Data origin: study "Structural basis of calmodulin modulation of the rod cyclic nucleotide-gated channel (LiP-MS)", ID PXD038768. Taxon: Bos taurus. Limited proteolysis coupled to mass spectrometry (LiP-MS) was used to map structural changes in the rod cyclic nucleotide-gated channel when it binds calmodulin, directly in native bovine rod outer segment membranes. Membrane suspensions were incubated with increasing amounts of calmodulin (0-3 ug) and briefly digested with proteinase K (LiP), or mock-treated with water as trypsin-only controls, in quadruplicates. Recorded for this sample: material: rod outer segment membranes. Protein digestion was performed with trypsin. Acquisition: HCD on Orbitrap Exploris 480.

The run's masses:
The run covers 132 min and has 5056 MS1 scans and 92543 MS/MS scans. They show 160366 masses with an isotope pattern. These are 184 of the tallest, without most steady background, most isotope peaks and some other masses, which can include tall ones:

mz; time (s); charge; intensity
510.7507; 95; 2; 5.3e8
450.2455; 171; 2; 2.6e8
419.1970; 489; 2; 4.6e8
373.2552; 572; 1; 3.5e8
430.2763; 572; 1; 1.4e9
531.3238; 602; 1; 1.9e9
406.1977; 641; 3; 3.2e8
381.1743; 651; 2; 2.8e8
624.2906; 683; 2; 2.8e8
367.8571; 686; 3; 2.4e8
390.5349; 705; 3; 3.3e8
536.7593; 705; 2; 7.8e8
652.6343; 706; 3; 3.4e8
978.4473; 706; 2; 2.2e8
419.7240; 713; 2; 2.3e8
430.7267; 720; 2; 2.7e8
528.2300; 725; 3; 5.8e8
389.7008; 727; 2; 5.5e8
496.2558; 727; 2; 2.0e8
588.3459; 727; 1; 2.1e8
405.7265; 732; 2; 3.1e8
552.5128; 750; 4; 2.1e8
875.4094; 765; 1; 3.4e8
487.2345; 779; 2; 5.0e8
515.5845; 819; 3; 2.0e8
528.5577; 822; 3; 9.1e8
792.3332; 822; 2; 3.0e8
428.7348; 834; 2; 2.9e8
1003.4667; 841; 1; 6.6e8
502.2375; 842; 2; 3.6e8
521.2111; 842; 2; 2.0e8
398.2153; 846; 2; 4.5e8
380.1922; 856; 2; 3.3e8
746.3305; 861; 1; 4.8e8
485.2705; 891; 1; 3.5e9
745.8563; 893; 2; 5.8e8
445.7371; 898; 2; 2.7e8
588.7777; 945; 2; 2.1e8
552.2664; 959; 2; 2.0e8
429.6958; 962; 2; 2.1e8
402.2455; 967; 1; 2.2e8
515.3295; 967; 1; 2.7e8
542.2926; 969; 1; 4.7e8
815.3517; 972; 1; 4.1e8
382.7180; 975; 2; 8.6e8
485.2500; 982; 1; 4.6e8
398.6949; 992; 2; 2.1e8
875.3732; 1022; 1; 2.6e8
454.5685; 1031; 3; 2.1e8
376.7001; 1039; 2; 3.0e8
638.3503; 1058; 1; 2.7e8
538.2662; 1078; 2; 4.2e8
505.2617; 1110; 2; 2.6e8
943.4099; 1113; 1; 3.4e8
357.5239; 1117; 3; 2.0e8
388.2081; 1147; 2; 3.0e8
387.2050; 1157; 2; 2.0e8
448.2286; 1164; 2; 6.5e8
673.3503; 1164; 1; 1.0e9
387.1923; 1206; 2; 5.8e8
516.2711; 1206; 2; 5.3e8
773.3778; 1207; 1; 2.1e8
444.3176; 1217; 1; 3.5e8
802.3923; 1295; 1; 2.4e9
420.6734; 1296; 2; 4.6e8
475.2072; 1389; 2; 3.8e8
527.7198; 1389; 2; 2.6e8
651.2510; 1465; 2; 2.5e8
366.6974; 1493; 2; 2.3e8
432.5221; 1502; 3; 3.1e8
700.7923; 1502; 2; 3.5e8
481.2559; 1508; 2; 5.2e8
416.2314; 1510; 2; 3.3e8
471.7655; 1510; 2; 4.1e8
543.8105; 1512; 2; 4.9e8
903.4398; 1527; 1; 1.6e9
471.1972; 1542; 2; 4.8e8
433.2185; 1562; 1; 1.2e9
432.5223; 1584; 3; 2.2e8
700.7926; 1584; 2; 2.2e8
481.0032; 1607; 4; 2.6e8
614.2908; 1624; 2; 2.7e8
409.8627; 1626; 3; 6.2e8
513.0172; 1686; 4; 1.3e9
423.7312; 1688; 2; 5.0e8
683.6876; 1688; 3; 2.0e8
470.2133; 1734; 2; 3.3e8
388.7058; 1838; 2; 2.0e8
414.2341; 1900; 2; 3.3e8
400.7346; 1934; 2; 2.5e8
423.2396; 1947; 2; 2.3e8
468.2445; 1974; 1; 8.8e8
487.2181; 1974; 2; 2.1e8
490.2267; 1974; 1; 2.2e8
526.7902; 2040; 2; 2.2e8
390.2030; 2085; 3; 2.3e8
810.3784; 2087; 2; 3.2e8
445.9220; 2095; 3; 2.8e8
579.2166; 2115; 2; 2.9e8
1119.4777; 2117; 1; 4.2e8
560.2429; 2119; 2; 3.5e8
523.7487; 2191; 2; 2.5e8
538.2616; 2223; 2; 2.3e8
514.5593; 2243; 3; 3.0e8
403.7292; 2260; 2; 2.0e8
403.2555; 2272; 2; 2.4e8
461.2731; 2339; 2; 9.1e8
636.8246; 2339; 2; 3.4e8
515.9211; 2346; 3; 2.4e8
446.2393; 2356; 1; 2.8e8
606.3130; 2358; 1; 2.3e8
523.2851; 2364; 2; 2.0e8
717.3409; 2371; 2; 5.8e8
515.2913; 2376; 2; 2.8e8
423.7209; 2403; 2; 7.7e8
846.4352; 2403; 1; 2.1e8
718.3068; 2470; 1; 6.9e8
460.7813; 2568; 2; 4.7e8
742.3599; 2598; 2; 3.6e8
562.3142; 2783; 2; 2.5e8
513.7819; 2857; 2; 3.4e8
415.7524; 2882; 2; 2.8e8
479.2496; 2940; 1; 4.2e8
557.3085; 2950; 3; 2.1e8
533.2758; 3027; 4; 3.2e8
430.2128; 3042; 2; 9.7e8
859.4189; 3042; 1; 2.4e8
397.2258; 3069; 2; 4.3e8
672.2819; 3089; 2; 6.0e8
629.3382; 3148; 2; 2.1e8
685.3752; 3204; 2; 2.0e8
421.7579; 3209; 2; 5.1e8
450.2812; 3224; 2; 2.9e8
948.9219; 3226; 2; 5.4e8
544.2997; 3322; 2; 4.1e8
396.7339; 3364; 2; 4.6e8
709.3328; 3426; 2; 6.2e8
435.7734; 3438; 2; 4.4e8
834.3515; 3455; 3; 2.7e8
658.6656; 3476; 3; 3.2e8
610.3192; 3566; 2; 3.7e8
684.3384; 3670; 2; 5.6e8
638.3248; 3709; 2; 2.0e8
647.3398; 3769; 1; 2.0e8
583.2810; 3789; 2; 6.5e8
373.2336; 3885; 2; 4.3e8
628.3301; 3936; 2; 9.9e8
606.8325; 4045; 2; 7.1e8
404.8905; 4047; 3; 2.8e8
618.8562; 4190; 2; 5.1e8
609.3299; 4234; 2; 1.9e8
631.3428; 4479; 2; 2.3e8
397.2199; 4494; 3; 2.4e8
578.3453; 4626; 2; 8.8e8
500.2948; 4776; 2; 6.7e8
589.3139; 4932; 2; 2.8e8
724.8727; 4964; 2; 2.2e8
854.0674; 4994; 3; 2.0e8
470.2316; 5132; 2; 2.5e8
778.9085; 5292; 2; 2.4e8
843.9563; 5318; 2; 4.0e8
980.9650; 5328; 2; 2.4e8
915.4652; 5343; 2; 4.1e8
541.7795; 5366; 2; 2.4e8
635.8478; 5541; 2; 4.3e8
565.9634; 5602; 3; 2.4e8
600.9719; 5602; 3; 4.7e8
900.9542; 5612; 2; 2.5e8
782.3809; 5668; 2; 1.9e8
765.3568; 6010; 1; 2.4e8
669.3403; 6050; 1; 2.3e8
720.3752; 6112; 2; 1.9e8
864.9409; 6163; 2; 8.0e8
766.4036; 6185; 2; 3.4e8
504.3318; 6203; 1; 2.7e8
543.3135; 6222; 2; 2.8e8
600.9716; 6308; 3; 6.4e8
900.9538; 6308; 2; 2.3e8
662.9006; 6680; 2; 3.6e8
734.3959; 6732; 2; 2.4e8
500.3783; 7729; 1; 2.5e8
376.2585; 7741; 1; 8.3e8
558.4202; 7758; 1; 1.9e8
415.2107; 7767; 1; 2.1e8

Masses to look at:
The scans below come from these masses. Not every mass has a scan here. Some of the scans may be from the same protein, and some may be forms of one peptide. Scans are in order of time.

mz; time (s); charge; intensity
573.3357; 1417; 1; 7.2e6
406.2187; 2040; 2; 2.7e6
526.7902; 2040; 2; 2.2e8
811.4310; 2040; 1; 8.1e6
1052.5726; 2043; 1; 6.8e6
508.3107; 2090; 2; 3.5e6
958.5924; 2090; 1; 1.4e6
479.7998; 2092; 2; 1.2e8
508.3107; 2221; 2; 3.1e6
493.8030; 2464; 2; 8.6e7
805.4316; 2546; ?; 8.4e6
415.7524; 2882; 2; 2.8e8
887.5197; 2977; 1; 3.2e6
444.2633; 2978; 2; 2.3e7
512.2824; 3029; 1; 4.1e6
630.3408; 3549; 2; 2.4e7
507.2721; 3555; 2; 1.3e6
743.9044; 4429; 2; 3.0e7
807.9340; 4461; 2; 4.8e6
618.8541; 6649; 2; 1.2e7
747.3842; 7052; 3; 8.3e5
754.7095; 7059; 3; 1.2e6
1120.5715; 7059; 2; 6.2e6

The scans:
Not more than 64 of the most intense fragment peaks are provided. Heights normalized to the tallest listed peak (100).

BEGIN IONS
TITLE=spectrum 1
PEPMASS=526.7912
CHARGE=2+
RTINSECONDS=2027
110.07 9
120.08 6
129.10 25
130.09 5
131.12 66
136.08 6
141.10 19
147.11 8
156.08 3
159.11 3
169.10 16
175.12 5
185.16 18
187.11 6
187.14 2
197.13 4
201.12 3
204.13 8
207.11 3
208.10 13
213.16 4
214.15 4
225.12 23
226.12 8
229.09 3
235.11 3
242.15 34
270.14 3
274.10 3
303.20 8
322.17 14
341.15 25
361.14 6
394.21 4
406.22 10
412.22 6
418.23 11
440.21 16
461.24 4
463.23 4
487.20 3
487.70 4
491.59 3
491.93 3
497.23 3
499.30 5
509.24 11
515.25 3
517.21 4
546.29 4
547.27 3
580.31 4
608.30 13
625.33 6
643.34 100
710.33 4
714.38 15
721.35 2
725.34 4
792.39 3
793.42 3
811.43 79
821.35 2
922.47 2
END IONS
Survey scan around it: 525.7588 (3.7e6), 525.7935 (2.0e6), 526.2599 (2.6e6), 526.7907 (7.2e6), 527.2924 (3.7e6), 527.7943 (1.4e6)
Peak labels: 147.11 is y1+ +K, 204.13 is y2+ +G, 303.20 is y3+ +V, 418.23 is y4+ +D, 546.29 is y5+ +Q, 643.34 is y6+ +P, 322.17 is y6++, 714.38 is y7+ +A, 811.43 is y8+ +P, 406.22 is y8++, 242.15 is b2+ +LQ, 129.10 is y1-H2O+, 130.09 is y1-NH3+, 187.11 is y2-NH3+, 625.33 is y6-H2O+, 793.42 is y8-H2O+, 922.47 is y9-NH3+, 461.24 is y9-H2O++, 225.12 is b2-NH3+, 214.15 is a2+, 141.10 is int. PA-CO, 169.10 is int. PA, 226.12 is int. QP, 341.15 is int. PQD, 394.21 is int. QPAP, 440.21 is int. PQDV, 497.23 is int. PQDVG, 509.24 is int. PAPQD, 608.30 is int. PAPQDV
Rank 1: LQPAPQDVGK
Estimated probability: 0.99
Other possibilities: n/a
Protein: S-arrestin (SAG, P08168)

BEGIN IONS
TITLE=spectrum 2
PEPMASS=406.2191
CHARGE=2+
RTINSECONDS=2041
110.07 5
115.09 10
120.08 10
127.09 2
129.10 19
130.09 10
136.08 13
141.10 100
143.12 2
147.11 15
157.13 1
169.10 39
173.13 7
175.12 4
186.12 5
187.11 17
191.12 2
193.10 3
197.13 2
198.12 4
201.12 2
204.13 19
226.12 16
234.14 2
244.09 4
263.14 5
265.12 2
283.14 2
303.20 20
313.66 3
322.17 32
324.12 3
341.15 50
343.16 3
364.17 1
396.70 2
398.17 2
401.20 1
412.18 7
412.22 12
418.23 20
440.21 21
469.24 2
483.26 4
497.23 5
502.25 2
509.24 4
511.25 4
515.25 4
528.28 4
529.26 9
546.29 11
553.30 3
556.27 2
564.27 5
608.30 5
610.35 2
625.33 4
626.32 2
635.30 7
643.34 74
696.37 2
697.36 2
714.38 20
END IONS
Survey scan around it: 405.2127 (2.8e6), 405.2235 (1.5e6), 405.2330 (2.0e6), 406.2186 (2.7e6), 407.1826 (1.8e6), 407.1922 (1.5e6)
Compared with scan 1, the neutral mass is about 241.14 Da lighter. The two peak together, so the shorter may have broken off the longer in the ion source. Shared peaks include scan 1's y1+, y2+, y3+, y4+, y5+, y6+, y6++ and y7+.
Peak labels: 147.11 is y1+ +K, 204.13 is y2+ +G, 303.20 is y3+ +V, 418.23 is y4+ +D, 546.29 is y5+ +Q, 643.34 is y6+ +P, 322.17 is y6++, 714.38 is y7+ +A, 169.10 is b2+ +PA, 509.24 is b5+ +PQD, 608.30 is b6+ +V, 129.10 is y1-H2O+, 130.09 is y1-NH3+, 186.12 is y2-H2O+, 187.11 is y2-NH3+, 401.20 is y4-NH3+, 528.28 is y5-H2O+, 529.26 is y5-NH3+, 625.33 is y6-H2O+, 313.66 is y6-NH3++, 696.37 is y7-H2O+, 141.10 is a2+, 198.12 is int. PQ-CO, 226.12 is int. PQ, 244.09 is int. QD, 341.15 is int. PQD, 343.16 is int. QDV, 412.18 is int. APQD, 440.21 is int. PQDV, 497.23 is int. PQDVG
Rank 1: PAPQDVGK
Estimated probability: 0.99
Other possibilities: n/a
Protein: S-arrestin (SAG, P08168)

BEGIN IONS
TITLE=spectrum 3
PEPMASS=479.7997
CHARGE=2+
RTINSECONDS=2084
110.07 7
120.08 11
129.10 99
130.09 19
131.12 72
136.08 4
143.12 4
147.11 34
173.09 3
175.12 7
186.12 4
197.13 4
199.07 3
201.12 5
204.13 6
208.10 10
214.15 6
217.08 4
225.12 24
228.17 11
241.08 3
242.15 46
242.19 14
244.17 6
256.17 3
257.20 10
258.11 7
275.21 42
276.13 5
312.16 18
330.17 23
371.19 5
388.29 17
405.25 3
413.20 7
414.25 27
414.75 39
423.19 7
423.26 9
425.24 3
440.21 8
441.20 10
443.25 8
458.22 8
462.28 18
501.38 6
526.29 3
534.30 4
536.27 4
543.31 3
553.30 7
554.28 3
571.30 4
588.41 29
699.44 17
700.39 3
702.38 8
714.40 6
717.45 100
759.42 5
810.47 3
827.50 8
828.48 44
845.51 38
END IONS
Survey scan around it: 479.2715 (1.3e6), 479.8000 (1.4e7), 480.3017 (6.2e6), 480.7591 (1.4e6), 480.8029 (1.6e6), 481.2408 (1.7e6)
Peak labels: 147.11 is y1+ +K, 275.21 is y2+ +K, 388.29 is y3+ +I, 501.38 is y4+ +L, 588.41 is y5+ +S, 717.45 is y6+ +E, 845.51 is y7+ +Q, 423.26 is y7++, 242.15 is b2+ +LQ, 371.19 is b3+ +E, 458.22 is b4+ +S, 571.30 is b5+ +L, 129.10 is y1-H2O+, 130.09 is y1-NH3+, 257.20 is y2-H2O+, 699.44 is y6-H2O+, 827.50 is y7-H2O+, 828.48 is y7-NH3+, 414.25 is y7-H2O++, 414.75 is y7-NH3++, 225.12 is b2-NH3+, 440.21 is b4-H2O+, 441.20 is b4-NH3+, 553.30 is b5-H2O+, 554.28 is b5-NH3+, 214.15 is a2+, 543.31 is a5+, 199.07 is int. ES-H2O, 201.12 is int. SL, 217.08 is int. ES, 242.19 is int. IK, 258.11 is int. QE, 312.16 is int. ESL-H2O, 330.17 is int. ESL, 443.25 is int. ESLI
Rank 1: LQESLIKK
Estimated probability: 0.99
Other possibilities: n/a
Protein: S-arrestin (SAG, P08168)

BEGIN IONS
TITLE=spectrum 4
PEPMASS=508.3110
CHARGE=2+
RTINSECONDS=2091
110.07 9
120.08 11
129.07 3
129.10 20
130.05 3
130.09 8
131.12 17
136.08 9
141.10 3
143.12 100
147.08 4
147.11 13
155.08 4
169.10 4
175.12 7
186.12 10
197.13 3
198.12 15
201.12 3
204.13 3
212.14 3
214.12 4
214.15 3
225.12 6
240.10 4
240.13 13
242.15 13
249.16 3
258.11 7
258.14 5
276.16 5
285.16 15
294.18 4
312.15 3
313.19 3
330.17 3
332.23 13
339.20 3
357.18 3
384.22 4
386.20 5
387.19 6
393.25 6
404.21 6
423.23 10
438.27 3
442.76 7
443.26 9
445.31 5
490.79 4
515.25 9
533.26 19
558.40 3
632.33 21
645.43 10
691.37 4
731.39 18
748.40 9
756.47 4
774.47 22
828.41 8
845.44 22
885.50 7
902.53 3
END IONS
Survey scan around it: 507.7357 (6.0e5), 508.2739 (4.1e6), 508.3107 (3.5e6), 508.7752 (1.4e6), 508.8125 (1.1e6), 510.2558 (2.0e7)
Relative to scan 3, the neutral mass is about 57.02 Da heavier. The peaks in common include that scan's b2+ and y1+. Moved by the same mass: that scan's y2+ to 332.23, y3+ to 445.31, y4+ to 558.40, y5+ to 645.43, y6+ to 774.47.
Peak labels: 147.11 is y1+ +K, 332.23 is y2+ +K[Carbamidomethyl], 445.31 is y3+ +I, 558.40 is y4+ +L, 645.43 is y5+ +S, 774.47 is y6+ +E, 902.53 is y7+ +Q, 242.15 is b2+ +LQ, 129.10 is y1-H2O+, 130.09 is y1-NH3+, 756.47 is y6-H2O+, 885.50 is y7-NH3+, 442.76 is y7-H2O++, 443.26 is y7-NH3++, 225.12 is b2-NH3+, 214.15 is a2+, 312.15 is int. ESL-H2O, 330.17 is int. ESL
Rank 1: LQESLIK[Carbamidomethyl]K
Estimated probability: 0.75
Other possibilities: n/a
Protein: S-arrestin (SAG, P08168), if the peptide is right

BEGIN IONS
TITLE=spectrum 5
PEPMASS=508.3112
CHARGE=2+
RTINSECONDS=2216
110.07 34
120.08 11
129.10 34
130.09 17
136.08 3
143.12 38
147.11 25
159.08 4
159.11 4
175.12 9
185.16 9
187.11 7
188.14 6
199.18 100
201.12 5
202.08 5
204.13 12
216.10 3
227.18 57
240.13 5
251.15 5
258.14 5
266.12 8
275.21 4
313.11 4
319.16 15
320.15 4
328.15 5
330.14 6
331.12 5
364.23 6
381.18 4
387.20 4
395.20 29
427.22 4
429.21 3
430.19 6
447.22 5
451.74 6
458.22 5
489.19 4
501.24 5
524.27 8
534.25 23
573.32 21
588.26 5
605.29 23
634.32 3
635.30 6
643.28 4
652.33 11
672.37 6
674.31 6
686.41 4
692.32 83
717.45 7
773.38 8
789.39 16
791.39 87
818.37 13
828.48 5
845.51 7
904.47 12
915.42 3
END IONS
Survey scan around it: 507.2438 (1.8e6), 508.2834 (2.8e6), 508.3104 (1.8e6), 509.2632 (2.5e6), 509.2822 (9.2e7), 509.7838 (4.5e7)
Peak labels: 147.11 is y1+ +K, 275.21 is y2+ +K, 717.45 is y6+, 845.51 is y7+ +Q, 129.10 is y1-H2O+, 130.09 is y1-NH3+, 828.48 is y7-NH3+, 143.12 is a1+
Rank 1: [Carbamidomethyl]-LQESLIKK
Estimated probability: 0.40
Other possibilities: n/a
Protein: S-arrestin (SAG, P08168), if the peptide is right

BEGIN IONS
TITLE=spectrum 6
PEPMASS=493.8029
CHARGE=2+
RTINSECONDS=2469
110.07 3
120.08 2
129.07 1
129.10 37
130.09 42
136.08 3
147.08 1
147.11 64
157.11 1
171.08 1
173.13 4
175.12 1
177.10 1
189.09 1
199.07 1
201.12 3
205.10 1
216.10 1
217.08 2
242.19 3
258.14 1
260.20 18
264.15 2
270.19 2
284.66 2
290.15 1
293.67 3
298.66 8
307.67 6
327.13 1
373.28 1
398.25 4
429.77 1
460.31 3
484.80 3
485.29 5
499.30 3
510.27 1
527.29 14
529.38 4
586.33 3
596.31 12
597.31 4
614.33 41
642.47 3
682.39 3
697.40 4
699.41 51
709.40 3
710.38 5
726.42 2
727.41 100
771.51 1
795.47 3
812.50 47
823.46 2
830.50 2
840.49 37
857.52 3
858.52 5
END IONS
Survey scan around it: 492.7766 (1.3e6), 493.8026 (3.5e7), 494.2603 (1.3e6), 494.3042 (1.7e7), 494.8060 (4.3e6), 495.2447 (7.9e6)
Peak labels: 147.11 is y1+ +K, 260.20 is y2+ +I, 373.28 is y3+ +L, 460.31 is y4+ +S, 830.50 is y7+ +LQE, 270.19 is b2+ +RL, 398.25 is b3+ +Q, 527.29 is b4+ +E, 264.15 is b4++, 614.33 is b5+ +S, 307.67 is b5++, 727.41 is b6+ +L, 840.49 is b7+ +I, 129.10 is y1-H2O+, 130.09 is y1-NH3+, 242.19 is y2-H2O+, 510.27 is b4-NH3+, 596.31 is b5-H2O+, 298.66 is b5-H2O++, 709.40 is b6-H2O+, 710.38 is b6-NH3+, 823.46 is b7-NH3+, 499.30 is a4+, 586.33 is a5+, 699.41 is a6+, 812.50 is a7+, 484.80 is parent-H2O++, 485.29 is parent-NH3++, 173.13 is int. SL-CO, 189.09 is int. ES-CO, 199.07 is int. ES-H2O, 201.12 is int. SL, 217.08 is int. ES
Rank 1: RLQESLIK
Estimated probability: 0.99
Other possibilities: n/a
Protein: S-arrestin (SAG, P08168)

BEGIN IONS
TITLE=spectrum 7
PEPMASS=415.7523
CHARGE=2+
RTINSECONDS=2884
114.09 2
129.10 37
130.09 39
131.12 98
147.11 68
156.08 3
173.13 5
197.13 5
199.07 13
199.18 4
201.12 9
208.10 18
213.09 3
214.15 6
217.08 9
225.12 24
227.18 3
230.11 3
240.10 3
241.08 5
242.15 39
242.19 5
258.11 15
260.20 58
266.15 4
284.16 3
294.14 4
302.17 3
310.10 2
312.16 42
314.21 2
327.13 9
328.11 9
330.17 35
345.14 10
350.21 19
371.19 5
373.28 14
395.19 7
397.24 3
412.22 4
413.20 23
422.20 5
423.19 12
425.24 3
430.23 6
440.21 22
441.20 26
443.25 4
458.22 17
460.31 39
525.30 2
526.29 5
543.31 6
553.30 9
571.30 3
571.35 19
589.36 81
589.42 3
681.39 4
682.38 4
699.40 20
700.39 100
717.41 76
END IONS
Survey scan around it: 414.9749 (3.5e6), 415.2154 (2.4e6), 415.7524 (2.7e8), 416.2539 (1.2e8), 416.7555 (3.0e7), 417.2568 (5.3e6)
Relative to scan 3, the neutral mass is about 128.09 Da lighter. The peaks in common include scan 3's b2+, b3+, b4+ and y1+. Moved by the same mass: that scan's y3+ to 260.20 (y2+ here), y4+ to 373.28 (y3+ here), y5+ to 460.31 (y4+ here), y6+ to 589.36 (y5+ here), y7+ to 717.41 (y6+ here).
Peak labels: 147.11 is y1+ +K, 260.20 is y2+ +I, 373.28 is y3+ +L, 460.31 is y4+ +S, 589.36 is y5+ +E, 717.41 is y6+ +Q, 242.15 is b2+ +LQ, 371.19 is b3+ +E, 458.22 is b4+ +S, 129.10 is y1-H2O+, 130.09 is y1-NH3+, 242.19 is y2-H2O+, 571.35 is y5-H2O+, 699.40 is y6-H2O+, 700.39 is y6-NH3+, 350.21 is y6-H2O++, 225.12 is b2-NH3+, 440.21 is b4-H2O+, 441.20 is b4-NH3+, 553.30 is b5-H2O+, 214.15 is a2+, 430.23 is a4+, 173.13 is int. SL-CO, 199.07 is int. ES-H2O, 199.18 is int. LI-CO, 201.12 is int. SL, 217.08 is int. ES, 227.18 is int. LI, 230.11 is int. QE-CO, 240.10 is int. QE-H2O, 258.11 is int. QE, 312.16 is int. ESL-H2O, 314.21 is int. SLI, 327.13 is int. QES-H2O, 330.17 is int. ESL, 345.14 is int. QES, 443.25 is int. ESLI
Rank 1: LQESLIK
Estimated probability: 0.99
Other possibilities: n/a
Protein: S-arrestin (SAG, P08168) (or a close relative)

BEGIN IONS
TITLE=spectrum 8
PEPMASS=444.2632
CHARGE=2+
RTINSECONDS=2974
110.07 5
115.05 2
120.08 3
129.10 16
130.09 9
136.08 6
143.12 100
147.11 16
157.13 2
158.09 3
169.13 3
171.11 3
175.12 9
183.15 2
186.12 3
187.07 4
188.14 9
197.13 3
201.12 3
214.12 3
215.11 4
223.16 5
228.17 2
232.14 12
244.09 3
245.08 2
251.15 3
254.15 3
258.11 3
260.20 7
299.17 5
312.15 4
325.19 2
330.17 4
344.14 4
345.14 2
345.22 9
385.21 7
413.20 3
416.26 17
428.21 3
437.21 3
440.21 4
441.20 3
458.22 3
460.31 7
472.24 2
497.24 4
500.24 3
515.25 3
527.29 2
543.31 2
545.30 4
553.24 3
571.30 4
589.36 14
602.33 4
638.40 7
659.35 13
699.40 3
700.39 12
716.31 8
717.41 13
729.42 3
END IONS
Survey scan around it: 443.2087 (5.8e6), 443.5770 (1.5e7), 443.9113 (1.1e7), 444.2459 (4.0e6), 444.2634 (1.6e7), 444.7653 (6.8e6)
Relative to scan 7, this peptide measures about 57.02 Da heavier. The peaks in common include that scan's y1+, y2+, y4+, y5+ and y6+. Shifted by that mass: that scan's b2+ to 299.17, b3+ to 428.21, b4+ to 515.25.
Peak labels: 147.11 is y1+ +K, 260.20 is y2+ +I, 460.31 is y4+ +SL, 589.36 is y5+ +E, 717.41 is y6+ +Q, 171.11 is b1+ +[Carbamidomethyl]-L, 299.17 is b2+ +Q, 428.21 is b3+ +E, 515.25 is b4+ +S, 129.10 is y1-H2O+, 130.09 is y1-NH3+, 699.40 is y6-H2O+, 700.39 is y6-NH3+, 497.24 is b4-H2O+, 143.12 is a1+, 201.12 is int. SL, 258.11 is int. QE, 312.15 is int. ESL-H2O, 330.17 is int. ESL, 345.14 is int. QES, 458.22 is int. QESL
Rank 1: [Carbamidomethyl]-LQESLIK
Estimated probability: 0.90
Other possibilities: n/a
Protein: S-arrestin (SAG, P08168) (or a close relative)

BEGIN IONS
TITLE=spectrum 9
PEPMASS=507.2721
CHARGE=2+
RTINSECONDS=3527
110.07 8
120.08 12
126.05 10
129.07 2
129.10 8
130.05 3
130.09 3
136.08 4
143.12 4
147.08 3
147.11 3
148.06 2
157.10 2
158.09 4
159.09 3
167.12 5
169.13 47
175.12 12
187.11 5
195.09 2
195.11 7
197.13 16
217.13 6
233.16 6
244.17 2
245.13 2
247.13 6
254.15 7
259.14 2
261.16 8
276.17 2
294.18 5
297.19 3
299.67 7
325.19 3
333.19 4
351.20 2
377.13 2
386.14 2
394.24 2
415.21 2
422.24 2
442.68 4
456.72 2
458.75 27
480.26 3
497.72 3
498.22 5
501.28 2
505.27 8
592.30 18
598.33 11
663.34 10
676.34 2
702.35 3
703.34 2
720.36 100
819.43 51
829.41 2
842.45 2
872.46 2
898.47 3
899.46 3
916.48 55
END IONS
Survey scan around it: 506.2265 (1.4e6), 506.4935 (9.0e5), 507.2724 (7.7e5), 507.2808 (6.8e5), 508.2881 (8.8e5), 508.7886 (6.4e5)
Peak labels: 175.12 is y1+ +R, 276.17 is y2+ +T, 505.27 is y5+ +GAT, 592.30 is y6+ +S, 663.34 is y7+ +A, 720.36 is y8+ +G, 819.43 is y9+ +V, 916.48 is y10+ +P, 458.75 is y10++, 195.11 is b2+ +PP, 294.18 is b3+ +V, 351.20 is b4+ +G, 422.24 is b5+ +A, 158.09 is y1-NH3+, 259.14 is y2-NH3+, 702.35 is y8-H2O+, 703.34 is y8-NH3+, 898.47 is y10-H2O+, 899.46 is y10-NH3+, 333.19 is b4-H2O+, 167.12 is a2+, 394.24 is a5+, 129.07 is int. GA, 129.10 is int. VG-CO, 157.10 is int. VG, 169.13 is int. PV-CO, 197.13 is int. PV, 254.15 is int. PVG, 325.19 is int. PVGA
Rank 1: PPVGASGATTR
Estimated probability: 0.99
Other possibilities: n/a
Protein: S-arrestin (SAG, P08168)

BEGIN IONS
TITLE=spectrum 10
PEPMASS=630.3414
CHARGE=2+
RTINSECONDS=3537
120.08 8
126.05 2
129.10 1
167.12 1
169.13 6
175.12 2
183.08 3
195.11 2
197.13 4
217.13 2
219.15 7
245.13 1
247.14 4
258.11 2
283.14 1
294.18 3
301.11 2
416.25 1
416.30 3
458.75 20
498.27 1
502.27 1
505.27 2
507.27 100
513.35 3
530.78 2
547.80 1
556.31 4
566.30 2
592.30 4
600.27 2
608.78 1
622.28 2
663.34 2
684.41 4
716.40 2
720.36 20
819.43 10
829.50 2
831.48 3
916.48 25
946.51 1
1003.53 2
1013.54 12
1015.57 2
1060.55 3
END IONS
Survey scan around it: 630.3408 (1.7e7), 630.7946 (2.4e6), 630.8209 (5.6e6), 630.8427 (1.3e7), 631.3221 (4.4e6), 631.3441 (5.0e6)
Compared with scan 9, this peptide measures about 246.14 Da heavier. The peaks in common include that scan's y1+, y5+, y6+, y7+, y8+, y9+, y10+ and y10++.
Peak labels: 175.12 is y1+ +R, 505.27 is y5+, 592.30 is y6+ +S, 663.34 is y7+ +A, 720.36 is y8+ +G, 819.43 is y9+ +V, 916.48 is y10+ +P, 458.75 is y10++, 1013.54 is y11+ +P, 507.27 is y11++, 247.14 is b2+ +VF, 498.27 is y11-H2O++, 219.15 is a2+, 167.12 is int. PP-CO, 169.13 is int. PV-CO, 195.11 is int. PP, 197.13 is int. PV, 217.13 is int. FP-CO, 245.13 is int. FP, 294.18 is int. PPV, 120.08 is imm. F
Rank 1: VFPPVGASGATTR
Estimated probability: 0.99
Other possibilities: n/a
Protein: S-arrestin (SAG, P08168)

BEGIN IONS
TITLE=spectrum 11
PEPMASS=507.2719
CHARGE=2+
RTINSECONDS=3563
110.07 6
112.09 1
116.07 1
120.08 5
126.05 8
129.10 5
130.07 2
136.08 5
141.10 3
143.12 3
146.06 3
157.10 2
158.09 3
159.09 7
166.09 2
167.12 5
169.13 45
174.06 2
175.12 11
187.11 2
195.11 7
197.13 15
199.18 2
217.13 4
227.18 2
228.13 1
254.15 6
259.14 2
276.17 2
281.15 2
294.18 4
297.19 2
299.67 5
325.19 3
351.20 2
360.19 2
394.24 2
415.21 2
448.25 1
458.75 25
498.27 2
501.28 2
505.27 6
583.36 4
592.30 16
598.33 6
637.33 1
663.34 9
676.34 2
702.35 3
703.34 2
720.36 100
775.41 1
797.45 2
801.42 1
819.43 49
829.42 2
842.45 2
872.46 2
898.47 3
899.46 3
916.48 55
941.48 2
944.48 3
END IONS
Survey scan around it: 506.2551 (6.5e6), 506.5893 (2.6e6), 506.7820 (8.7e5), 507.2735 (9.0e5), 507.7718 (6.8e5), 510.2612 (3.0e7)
Same precursor as scan 9. Recurring here: that scan's y2+, y5+, y6+, y7+, y8+, y9+, y10+ and y10++.
Peak labels: 175.12 is y1+ +R, 276.17 is y2+ +T, 448.25 is y4+ +AT, 505.27 is y5+ +G, 592.30 is y6+ +S, 663.34 is y7+ +A, 720.36 is y8+ +G, 819.43 is y9+ +V, 916.48 is y10+ +P, 458.75 is y10++, 195.11 is b2+ +PP, 294.18 is b3+ +V, 351.20 is b4+ +G, 637.33 is b8+, 158.09 is y1-NH3+, 259.14 is y2-NH3+, 360.19 is y3-NH3+, 702.35 is y8-H2O+, 703.34 is y8-NH3+, 801.42 is y9-H2O+, 898.47 is y10-H2O+, 899.46 is y10-NH3+, 167.12 is a2+, 498.27 is parent-H2O++, 129.10 is int. VG-CO, 157.10 is int. VG, 169.13 is int. PV-CO, 197.13 is int. PV, 228.13 is int. VGA, 254.15 is int. PVG, 325.19 is int. PVGA, 112.09 is imm. R-NH3
Rank 1: PPVGASGATTR
Estimated probability: 0.99
Other possibilities: n/a
Protein: S-arrestin (SAG, P08168)

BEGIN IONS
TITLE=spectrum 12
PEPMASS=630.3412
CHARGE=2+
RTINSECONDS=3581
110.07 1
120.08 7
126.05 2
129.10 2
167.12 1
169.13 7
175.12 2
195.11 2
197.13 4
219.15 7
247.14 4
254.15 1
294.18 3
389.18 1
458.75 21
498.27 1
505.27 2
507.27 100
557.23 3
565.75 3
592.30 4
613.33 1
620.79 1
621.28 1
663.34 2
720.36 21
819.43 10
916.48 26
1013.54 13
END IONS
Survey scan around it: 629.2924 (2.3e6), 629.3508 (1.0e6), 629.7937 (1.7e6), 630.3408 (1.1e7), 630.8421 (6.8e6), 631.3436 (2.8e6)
The same precursor as scan 10. Shared peaks include that scan's y6+, y7+, y8+, y9+, y10+, y10++, y11+ and y11++.
Peak labels: 175.12 is y1+ +R, 505.27 is y5+, 592.30 is y6+ +S, 663.34 is y7+ +A, 720.36 is y8+ +G, 819.43 is y9+ +V, 916.48 is y10+ +P, 458.75 is y10++, 1013.54 is y11+ +P, 507.27 is y11++, 247.14 is b2+ +VF, 498.27 is y11-H2O++, 219.15 is a2+, 167.12 is int. PP-CO, 169.13 is int. PV-CO, 195.11 is int. PP, 197.13 is int. PV, 254.15 is int. PVG, 294.18 is int. PPV, 120.08 is imm. F
Rank 1: VFPPVGASGATTR
Estimated probability: 0.99
Other possibilities: n/a
Protein: S-arrestin (SAG, P08168)

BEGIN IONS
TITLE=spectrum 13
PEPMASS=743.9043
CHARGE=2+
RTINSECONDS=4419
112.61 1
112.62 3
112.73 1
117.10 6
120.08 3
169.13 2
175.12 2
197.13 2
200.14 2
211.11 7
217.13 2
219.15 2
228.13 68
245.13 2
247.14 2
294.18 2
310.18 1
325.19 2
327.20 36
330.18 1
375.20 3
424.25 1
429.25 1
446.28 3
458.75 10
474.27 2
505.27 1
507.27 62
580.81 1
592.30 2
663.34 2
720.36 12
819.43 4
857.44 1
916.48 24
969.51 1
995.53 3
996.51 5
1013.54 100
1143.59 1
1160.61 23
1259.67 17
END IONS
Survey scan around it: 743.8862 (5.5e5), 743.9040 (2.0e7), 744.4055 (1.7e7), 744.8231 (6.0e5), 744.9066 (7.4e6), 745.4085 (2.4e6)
Relative to scan 10, this peptide measures about 227.13 Da heavier. The peaks in common include that scan's y6+, y7+, y8+, y9+, y10+, y10++, y11+ and y11++. Shifted by that mass: scan 10's b2+ to 474.27 (b4+ here).
Peak labels: 175.12 is y1+ +R, 505.27 is y5+, 592.30 is y6+ +S, 663.34 is y7+ +A, 720.36 is y8+ +G, 819.43 is y9+ +V, 916.48 is y10+ +P, 458.75 is y10++, 1013.54 is y11+ +P, 507.27 is y11++, 1160.61 is y12+ +F, 580.81 is y12++, 1259.67 is y13+ +V, 228.13 is b2+ +VQ, 327.20 is b3+ +V, 474.27 is b4+ +F, 995.53 is y11-H2O+, 996.51 is y11-NH3+, 1143.59 is y12-NH3+, 211.11 is b2-NH3+, 310.18 is b3-NH3+, 200.14 is a2+, 446.28 is a4+, 169.13 is int. PV-CO, 197.13 is int. PV, 217.13 is int. FP-CO, 219.15 is int. VF-CO, 245.13 is int. FP, 247.14 is int. VF, 294.18 is int. PPV, 325.19 is int. PVGA, 375.20 is int. QVF, 120.08 is imm. F
Rank 1: VQVFPPVGASGATTR
Estimated probability: 0.99
Other possibilities: n/a
Protein: S-arrestin (SAG, P08168)

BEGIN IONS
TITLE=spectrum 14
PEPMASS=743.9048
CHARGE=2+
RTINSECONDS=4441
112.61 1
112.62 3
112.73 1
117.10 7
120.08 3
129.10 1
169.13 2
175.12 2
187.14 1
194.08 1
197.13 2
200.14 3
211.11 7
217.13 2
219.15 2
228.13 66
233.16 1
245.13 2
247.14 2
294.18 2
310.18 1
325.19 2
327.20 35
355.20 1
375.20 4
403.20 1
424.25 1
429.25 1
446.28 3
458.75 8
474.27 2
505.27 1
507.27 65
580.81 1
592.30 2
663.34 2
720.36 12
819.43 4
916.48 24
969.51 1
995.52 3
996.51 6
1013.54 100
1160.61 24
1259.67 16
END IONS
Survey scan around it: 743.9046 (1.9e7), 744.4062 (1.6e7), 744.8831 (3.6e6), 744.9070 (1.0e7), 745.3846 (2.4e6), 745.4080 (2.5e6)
Same precursor as scan 13 and at about the same time. Shared peaks include scan 13's y9+, y10+, y10++, y11+, y11++, y12+, y12++ and y13+.
Peak labels: 175.12 is y1+ +R, 505.27 is y5+, 592.30 is y6+ +S, 663.34 is y7+ +A, 720.36 is y8+ +G, 819.43 is y9+ +V, 916.48 is y10+ +P, 458.75 is y10++, 1013.54 is y11+ +P, 507.27 is y11++, 1160.61 is y12+ +F, 580.81 is y12++, 1259.67 is y13+ +V, 228.13 is b2+ +VQ, 327.20 is b3+ +V, 474.27 is b4+ +F, 995.52 is y11-H2O+, 996.51 is y11-NH3+, 211.11 is b2-NH3+, 310.18 is b3-NH3+, 200.14 is a2+, 446.28 is a4+, 169.13 is int. PV-CO, 197.13 is int. PV, 217.13 is int. FP-CO, 219.15 is int. VF-CO, 245.13 is int. FP, 247.14 is int. VF, 294.18 is int. PPV, 325.19 is int. PVGA, 375.20 is int. QVF, 120.08 is imm. F
Rank 1: VQVFPPVGASGATTR
Estimated probability: 0.99
Other possibilities: n/a
Protein: S-arrestin (SAG, P08168)

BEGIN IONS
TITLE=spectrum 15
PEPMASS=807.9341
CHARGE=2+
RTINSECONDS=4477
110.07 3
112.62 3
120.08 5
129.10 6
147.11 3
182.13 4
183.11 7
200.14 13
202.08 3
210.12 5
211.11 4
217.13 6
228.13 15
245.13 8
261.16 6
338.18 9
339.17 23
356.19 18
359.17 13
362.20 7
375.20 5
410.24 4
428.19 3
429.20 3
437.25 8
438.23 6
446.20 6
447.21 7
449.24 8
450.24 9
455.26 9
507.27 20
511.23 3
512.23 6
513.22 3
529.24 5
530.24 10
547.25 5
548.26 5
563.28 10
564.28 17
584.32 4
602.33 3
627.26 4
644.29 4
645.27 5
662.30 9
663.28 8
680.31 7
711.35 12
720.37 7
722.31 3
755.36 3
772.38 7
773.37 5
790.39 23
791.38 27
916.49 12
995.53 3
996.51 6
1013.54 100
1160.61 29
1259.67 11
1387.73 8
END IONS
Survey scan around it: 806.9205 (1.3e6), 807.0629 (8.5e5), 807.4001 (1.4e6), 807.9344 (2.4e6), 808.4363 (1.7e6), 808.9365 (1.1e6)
Relative to scan 14, the neutral mass is about 128.06 Da heavier. The peaks in common include that scan's y8+, y10+, y11+, y11++, y12+ and y13+. Moved by the same mass: scan 14's b2+ to 356.19 (b3+ here), b3+ to 455.26 (b4+ here), b4+ to 602.33 (b5+ here).
Peak labels: 720.37 is y8+, 916.49 is y10+ +PV, 1013.54 is y11+ +P, 507.27 is y11++, 1160.61 is y12+ +F, 1259.67 is y13+ +V, 1387.73 is y14+ +Q, 228.13 is b2+ +QV, 356.19 is b3+ +Q, 455.26 is b4+ +V, 602.33 is b5+ +F, 995.53 is y11-H2O+, 996.51 is y11-NH3+, 210.12 is b2-H2O+, 211.11 is b2-NH3+, 338.18 is b3-H2O+, 339.17 is b3-NH3+, 437.25 is b4-H2O+, 438.23 is b4-NH3+, 584.32 is b5-H2O+, 200.14 is a2+, 217.13 is int. FP-CO, 245.13 is int. FP, 375.20 is int. QVF, 120.08 is imm. F
Rank 1: QVQVFPPVGASGATTR
Estimated probability: 0.90
Other possibilities: n/a
Protein: S-arrestin (SAG, P08168)

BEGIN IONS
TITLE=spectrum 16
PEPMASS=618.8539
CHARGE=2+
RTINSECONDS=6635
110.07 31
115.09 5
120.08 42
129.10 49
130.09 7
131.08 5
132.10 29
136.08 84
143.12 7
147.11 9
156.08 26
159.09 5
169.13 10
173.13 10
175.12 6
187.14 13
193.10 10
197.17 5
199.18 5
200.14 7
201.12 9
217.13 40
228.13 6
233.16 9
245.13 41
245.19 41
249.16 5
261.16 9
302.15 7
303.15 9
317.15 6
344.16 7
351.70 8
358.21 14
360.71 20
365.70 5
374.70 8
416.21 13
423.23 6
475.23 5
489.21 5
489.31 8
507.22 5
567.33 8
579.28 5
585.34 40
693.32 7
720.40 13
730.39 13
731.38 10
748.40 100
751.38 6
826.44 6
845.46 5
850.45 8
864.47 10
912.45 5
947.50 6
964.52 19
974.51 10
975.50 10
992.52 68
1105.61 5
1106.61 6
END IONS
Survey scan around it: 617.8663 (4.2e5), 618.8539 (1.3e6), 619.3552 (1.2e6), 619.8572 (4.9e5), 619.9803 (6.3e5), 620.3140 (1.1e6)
Peak labels: 132.10 is y1+ +L, 245.19 is y2+ +L, 489.31 is y4+ +PF, 585.34 is b6+, 748.40 is b7+ +Y, 374.70 is b7++, 845.46 is b8+ +P, 423.23 is b8++, 992.52 is b9+ +F, 1105.61 is b10+ +L, 567.33 is b6-H2O+, 730.39 is b7-H2O+, 365.70 is b7-H2O++, 974.51 is b9-H2O+, 975.50 is b9-NH3+, 720.40 is a7+, 964.52 is a9+, 217.13 is int. PF-CO, 233.16 is int. FL-CO, 245.13 is int. PF, 261.16 is int. FL, 344.16 is int. GANT, 358.21 is int. PFL, 120.08 is imm. F, 136.08 is imm. Y, 1106.61 is b10+ isotope
Rank 1: KLGANTYPFLL
Estimated probability: 0.99
Other possibilities: n/a
Protein: S-arrestin (SAG, P08168)

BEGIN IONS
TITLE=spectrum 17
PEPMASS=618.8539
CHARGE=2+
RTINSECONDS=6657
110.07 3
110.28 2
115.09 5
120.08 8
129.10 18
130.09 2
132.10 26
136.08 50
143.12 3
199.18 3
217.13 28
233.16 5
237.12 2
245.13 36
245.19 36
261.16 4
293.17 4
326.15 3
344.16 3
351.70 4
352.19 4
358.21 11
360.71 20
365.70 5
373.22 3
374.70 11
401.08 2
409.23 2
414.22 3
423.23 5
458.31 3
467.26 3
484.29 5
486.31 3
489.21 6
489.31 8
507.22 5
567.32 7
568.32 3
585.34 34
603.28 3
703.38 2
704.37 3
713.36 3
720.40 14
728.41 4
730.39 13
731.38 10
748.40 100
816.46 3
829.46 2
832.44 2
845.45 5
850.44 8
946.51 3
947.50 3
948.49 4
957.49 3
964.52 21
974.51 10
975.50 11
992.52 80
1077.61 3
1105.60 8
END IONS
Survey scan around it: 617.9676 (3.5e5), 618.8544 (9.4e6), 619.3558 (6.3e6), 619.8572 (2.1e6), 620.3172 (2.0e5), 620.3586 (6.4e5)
The same precursor as scan 16 and at about the same time. Shared peaks include that scan's b7++, b8+, b8++, b9+, b10+, y1+, y2+ and y4+.
Peak labels: 132.10 is y1+ +L, 245.19 is y2+ +L, 489.31 is y4+ +PF, 484.29 is b5+, 585.34 is b6+ +T, 293.17 is b6++, 748.40 is b7+ +Y, 374.70 is b7++, 845.45 is b8+ +P, 423.23 is b8++, 992.52 is b9+ +F, 1105.60 is b10+ +L, 467.26 is b5-NH3+, 567.32 is b6-H2O+, 730.39 is b7-H2O+, 731.38 is b7-NH3+, 365.70 is b7-H2O++, 414.22 is b8-H2O++, 974.51 is b9-H2O+, 975.50 is b9-NH3+, 720.40 is a7+, 964.52 is a9+, 1077.61 is a10+, 217.13 is int. PF-CO, 233.16 is int. FL-CO, 245.13 is int. PF, 261.16 is int. FL, 344.16 is int. GANT, 358.21 is int. PFL, 120.08 is imm. F, 136.08 is imm. Y
Rank 1: KLGANTYPFLL
Estimated probability: 0.99
Other possibilities: n/a
Protein: S-arrestin (SAG, P08168)

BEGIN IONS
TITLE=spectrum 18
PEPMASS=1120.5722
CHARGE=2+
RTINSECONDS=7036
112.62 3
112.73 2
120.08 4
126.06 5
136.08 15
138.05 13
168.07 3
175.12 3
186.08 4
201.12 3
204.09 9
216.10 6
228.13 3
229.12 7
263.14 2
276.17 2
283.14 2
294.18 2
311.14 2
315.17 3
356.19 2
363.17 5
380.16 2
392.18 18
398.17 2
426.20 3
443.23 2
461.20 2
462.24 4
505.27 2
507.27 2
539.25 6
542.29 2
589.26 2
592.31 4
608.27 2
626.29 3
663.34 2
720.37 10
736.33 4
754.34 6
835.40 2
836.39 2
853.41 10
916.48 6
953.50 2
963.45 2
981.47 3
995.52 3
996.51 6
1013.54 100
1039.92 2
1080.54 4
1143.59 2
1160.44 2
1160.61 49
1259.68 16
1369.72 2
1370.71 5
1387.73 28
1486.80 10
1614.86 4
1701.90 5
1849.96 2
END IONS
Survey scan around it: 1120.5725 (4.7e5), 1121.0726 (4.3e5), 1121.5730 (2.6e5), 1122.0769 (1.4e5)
Relative to scan 15, this peptide measures about 625.28 Da heavier. The peaks in common include scan 15's y8+, y10+, y11+, y11++, y12+, y13+ and y14+. Moved by the same mass: that scan's b2+ to 853.41 (b7+ here), b3+ to 981.47 (b8+ here), b4+ to 1080.54 (b9+ here).
Peak labels: 175.12 is y1+ +R, 276.17 is y2+ +T, 505.27 is y5+ +GAT, 592.31 is y6+ +S, 663.34 is y7+ +A, 720.37 is y8+ +G, 916.48 is y10+ +PV, 1013.54 is y11+ +P, 507.27 is y11++, 1160.61 is y12+ +F, 1259.68 is y13+ +V, 1387.73 is y14+ +Q, 1486.80 is y15+ +V, 1614.86 is y16+ +Q, 1701.90 is y17+ +S, 229.12 is b2+ +DL, 392.18 is b3+ +Y, 539.25 is b4+ +F, 626.29 is b5+ +S, 754.34 is b6+ +Q, 853.41 is b7+ +V, 981.47 is b8+ +Q, 1080.54 is b9+ +V, 995.52 is y11-H2O+, 996.51 is y11-NH3+, 1143.59 is y12-NH3+, 1369.72 is y14-H2O+, 1370.71 is y14-NH3+, 608.27 is b5-H2O+, 736.33 is b6-H2O+, 835.40 is b7-H2O+, 836.39 is b7-NH3+, 963.45 is b8-H2O+, 201.12 is a2+, 216.10 is int. SQ, 228.13 is int. QV, 283.14 is int. YF-CO, 294.18 is int. PPV, 311.14 is int. YF, 315.17 is int. SQV, 356.19 is int. QVQ, 363.17 is int. FSQ, 380.16 is int. YFS-H2O, 398.17 is int. YFS, 443.23 is int. SQVQ, 462.24 is int. FSQV, 120.08 is imm. F, 136.08 is imm. Y
Rank 1: DLYFSQVQVFPPVGASGATTR
Estimated probability: 0.99
Other possibilities: n/a
Protein: S-arrestin (SAG, P08168)

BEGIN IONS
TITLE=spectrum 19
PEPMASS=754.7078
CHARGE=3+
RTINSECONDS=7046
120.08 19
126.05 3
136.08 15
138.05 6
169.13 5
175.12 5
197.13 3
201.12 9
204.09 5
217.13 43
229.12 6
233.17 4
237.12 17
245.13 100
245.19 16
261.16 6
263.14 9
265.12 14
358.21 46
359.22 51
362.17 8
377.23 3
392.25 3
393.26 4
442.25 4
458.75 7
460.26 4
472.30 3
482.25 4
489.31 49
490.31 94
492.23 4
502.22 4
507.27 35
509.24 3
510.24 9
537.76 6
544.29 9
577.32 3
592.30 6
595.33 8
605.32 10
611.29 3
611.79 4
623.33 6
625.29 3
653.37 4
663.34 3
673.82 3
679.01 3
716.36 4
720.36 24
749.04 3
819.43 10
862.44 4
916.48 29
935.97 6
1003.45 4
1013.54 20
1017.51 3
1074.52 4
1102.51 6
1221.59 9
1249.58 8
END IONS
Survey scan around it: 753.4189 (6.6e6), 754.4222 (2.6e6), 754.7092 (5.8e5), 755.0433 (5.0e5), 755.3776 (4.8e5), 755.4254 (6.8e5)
Peak labels: no assignments
Rank 1: unidentified

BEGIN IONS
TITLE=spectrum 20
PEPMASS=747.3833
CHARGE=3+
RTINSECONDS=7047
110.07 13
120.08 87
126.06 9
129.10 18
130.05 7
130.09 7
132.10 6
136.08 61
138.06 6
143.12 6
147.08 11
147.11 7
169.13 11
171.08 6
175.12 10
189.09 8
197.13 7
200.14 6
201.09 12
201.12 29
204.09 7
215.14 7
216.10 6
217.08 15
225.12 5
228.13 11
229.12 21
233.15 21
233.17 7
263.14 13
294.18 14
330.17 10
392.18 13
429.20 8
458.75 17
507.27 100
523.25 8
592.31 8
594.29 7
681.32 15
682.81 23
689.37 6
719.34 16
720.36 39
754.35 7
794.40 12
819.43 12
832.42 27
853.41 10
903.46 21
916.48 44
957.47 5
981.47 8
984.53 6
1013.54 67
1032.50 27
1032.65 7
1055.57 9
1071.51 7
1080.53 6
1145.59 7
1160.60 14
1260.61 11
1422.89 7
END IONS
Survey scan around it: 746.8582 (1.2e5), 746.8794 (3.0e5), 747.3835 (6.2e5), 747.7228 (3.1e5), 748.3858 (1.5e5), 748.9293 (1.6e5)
Same neutral mass as scan 18, in a different charge state and at about the same time. The peaks in common include scan 18's b9+, y1+, y6+, y8+, y10+, y11+, y11++ and y12+.
Peak labels: 175.12 is y1+ +R, 592.31 is y6+, 720.36 is y8+ +GA, 819.43 is y9+ +V, 916.48 is y10+ +P, 458.75 is y10++, 1013.54 is y11+ +P, 507.27 is y11++, 1160.60 is y12+ +F, 229.12 is b2+ +DL, 392.18 is b3+ +Y, 754.35 is b6+ +FSQ, 853.41 is b7+ +V, 981.47 is b8+ +Q, 1080.53 is b9+ +V, 201.12 is a2+, 169.13 is int. PV-CO, 197.13 is int. PV, 200.14 is int. QV-CO, 216.10 is int. SQ, 228.13 is int. QV, 294.18 is int. PPV, 120.08 is imm. F, 136.08 is imm. Y
Rank 1: DLYFSQVQVFPPVGASGATTR
Estimated probability: 0.99
Other possibilities: n/a
Protein: S-arrestin (SAG, P08168)

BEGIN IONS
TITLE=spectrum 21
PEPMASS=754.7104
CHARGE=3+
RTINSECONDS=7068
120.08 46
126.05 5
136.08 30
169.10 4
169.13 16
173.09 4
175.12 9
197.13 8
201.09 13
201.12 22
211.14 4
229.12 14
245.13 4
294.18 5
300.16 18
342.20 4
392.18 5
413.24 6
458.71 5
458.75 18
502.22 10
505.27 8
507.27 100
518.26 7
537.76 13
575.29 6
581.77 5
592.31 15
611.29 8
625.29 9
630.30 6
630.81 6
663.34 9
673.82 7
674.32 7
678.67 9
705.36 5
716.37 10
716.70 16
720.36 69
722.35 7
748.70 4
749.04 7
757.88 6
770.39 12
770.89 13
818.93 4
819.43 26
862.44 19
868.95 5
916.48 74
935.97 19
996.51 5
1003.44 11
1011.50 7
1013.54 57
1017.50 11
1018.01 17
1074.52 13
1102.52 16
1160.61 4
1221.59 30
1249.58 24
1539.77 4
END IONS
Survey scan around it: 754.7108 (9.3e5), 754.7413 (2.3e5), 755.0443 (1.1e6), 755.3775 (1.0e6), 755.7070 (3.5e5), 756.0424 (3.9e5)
Peak labels: no assignments
Rank 1: no reliable match

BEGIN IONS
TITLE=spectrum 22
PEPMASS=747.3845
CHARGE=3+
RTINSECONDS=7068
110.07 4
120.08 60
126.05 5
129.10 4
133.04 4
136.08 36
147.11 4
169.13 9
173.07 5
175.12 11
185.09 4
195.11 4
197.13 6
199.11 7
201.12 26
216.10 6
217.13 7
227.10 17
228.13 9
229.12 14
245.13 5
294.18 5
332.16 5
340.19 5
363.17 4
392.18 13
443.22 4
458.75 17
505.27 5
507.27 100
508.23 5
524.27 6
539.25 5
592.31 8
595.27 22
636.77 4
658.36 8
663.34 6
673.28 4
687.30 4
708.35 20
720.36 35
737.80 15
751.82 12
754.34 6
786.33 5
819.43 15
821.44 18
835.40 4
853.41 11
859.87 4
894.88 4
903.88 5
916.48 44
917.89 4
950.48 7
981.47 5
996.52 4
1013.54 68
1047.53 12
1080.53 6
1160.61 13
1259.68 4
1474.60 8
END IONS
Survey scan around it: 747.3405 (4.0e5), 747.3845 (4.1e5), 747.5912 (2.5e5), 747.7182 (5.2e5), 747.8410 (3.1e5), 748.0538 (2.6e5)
The same neutral mass as scan 18, at another charge. The peaks in common include that scan's y6+, y7+, y8+, y10+, y11+, y11++, y12+ and y13+.
Peak labels: 175.12 is y1+ +R, 505.27 is y5+, 592.31 is y6+ +S, 663.34 is y7+ +A, 720.36 is y8+ +G, 819.43 is y9+ +V, 916.48 is y10+ +P, 458.75 is y10++, 1013.54 is y11+ +P, 507.27 is y11++, 1160.61 is y12+ +F, 1259.68 is y13+ +V, 229.12 is b2+ +DL, 392.18 is b3+ +Y, 539.25 is b4+ +F, 754.34 is b6+ +SQ, 853.41 is b7+ +V, 981.47 is b8+ +Q, 1080.53 is b9+ +V, 996.52 is y11-NH3+, 835.40 is b7-H2O+, 201.12 is a2+, 169.13 is int. PV-CO, 195.11 is int. PP, 197.13 is int. PV, 216.10 is int. SQ, 217.13 is int. FP-CO, 228.13 is int. QV, 245.13 is int. FP, 294.18 is int. PPV, 363.17 is int. FSQ, 443.22 is int. SQVQ, 120.08 is imm. F, 136.08 is imm. Y
Rank 1: DLYFSQVQVFPPVGASGATTR
Estimated probability: 0.99
Other possibilities: n/a
Protein: S-arrestin (SAG, P08168)

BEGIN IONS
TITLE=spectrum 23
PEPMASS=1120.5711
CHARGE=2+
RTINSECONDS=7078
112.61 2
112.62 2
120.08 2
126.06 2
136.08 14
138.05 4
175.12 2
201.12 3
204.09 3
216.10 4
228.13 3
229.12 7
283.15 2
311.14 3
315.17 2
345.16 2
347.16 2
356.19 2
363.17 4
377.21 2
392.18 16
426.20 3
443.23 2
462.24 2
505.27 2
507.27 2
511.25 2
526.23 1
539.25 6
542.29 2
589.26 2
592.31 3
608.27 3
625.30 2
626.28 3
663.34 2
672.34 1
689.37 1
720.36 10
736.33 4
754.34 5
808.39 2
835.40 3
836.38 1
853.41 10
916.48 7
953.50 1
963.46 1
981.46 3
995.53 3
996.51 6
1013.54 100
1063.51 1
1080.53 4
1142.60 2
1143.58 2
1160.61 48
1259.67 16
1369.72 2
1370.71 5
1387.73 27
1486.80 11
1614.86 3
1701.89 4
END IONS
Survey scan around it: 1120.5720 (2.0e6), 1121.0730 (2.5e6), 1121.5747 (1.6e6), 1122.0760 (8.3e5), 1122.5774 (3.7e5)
The same neutral mass as scan 20, in a different charge state. Recurring here: scan 20's b9+, y1+, y6+, y8+, y10+, y11+, y11++ and y12+.
Peak labels: 175.12 is y1+ +R, 377.21 is y3+ +TT, 505.27 is y5+ +GA, 592.31 is y6+ +S, 663.34 is y7+ +A, 720.36 is y8+ +G, 916.48 is y10+ +PV, 1013.54 is y11+ +P, 507.27 is y11++, 1160.61 is y12+ +F, 1259.67 is y13+ +V, 1387.73 is y14+ +Q, 1486.80 is y15+ +V, 1614.86 is y16+ +Q, 1701.89 is y17+ +S, 229.12 is b2+ +DL, 392.18 is b3+ +Y, 539.25 is b4+ +F, 626.28 is b5+ +S, 754.34 is b6+ +Q, 853.41 is b7+ +V, 981.46 is b8+ +Q, 1080.53 is b9+ +V, 995.53 is y11-H2O+, 996.51 is y11-NH3+, 1142.60 is y12-H2O+, 1143.58 is y12-NH3+, 1369.72 is y14-H2O+, 1370.71 is y14-NH3+, 608.27 is b5-H2O+, 736.33 is b6-H2O+, 835.40 is b7-H2O+, 836.38 is b7-NH3+, 963.46 is b8-H2O+, 1063.51 is b9-NH3+, 201.12 is a2+, 511.25 is a4+, 216.10 is int. SQ, 228.13 is int. QV, 283.15 is int. YF-CO, 311.14 is int. YF, 315.17 is int. SQV, 345.16 is int. FSQ-H2O, 356.19 is int. QVQ, 363.17 is int. FSQ, 443.23 is int. SQVQ, 462.24 is int. FSQV, 526.23 is int. YFSQ, 120.08 is imm. F, 136.08 is imm. Y
Rank 1: DLYFSQVQVFPPVGASGATTR
Estimated probability: 0.99
Other possibilities: n/a
Protein: S-arrestin (SAG, P08168)

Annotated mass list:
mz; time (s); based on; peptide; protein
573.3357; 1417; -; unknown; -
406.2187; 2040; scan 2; PAPQDVGK; SAG
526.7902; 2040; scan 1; LQPAPQDVGK; SAG
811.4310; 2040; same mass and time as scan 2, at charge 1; PAPQDVGK; SAG
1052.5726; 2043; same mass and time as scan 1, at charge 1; LQPAPQDVGK; SAG
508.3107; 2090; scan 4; LQESLIK[Carbamidomethyl]K (uncertain); SAG, if the peptide is right
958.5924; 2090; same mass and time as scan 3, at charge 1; LQESLIKK; SAG
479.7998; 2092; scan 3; LQESLIKK; SAG
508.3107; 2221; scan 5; [Carbamidomethyl]-LQESLIKK (only a guess); SAG, if the peptide is right
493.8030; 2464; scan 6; RLQESLIK; SAG
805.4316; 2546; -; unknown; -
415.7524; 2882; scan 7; LQESLIK; SAG (or a close relative)
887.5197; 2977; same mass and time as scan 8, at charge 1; [Carbamidomethyl]-LQESLIK; SAG (or a close relative)
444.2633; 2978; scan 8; [Carbamidomethyl]-LQESLIK; SAG (or a close relative)
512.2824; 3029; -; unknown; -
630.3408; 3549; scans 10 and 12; VFPPVGASGATTR; SAG
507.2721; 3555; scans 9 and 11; PPVGASGATTR; SAG
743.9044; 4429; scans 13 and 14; VQVFPPVGASGATTR; SAG
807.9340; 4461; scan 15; QVQVFPPVGASGATTR; SAG
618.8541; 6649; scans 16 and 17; KLGANTYPFLL; SAG
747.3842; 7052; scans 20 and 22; DLYFSQVQVFPPVGASGATTR; SAG
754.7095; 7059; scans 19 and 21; unknown; -
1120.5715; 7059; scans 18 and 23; DLYFSQVQVFPPVGASGATTR; SAG

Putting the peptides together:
- Scans 1, 2, 3, 6, 7, 8, 9, 10, 11, 12, 13, 14, 15, 16, 17, 18, 20, 22 and 23: 11 peptides of S-arrestin (SAG, P08168). These scans cover residues 82-120 and 132-141 of its 404 residues. 1 of the peptides could also come from a close relative. Scans 4 and 5 may belong here too.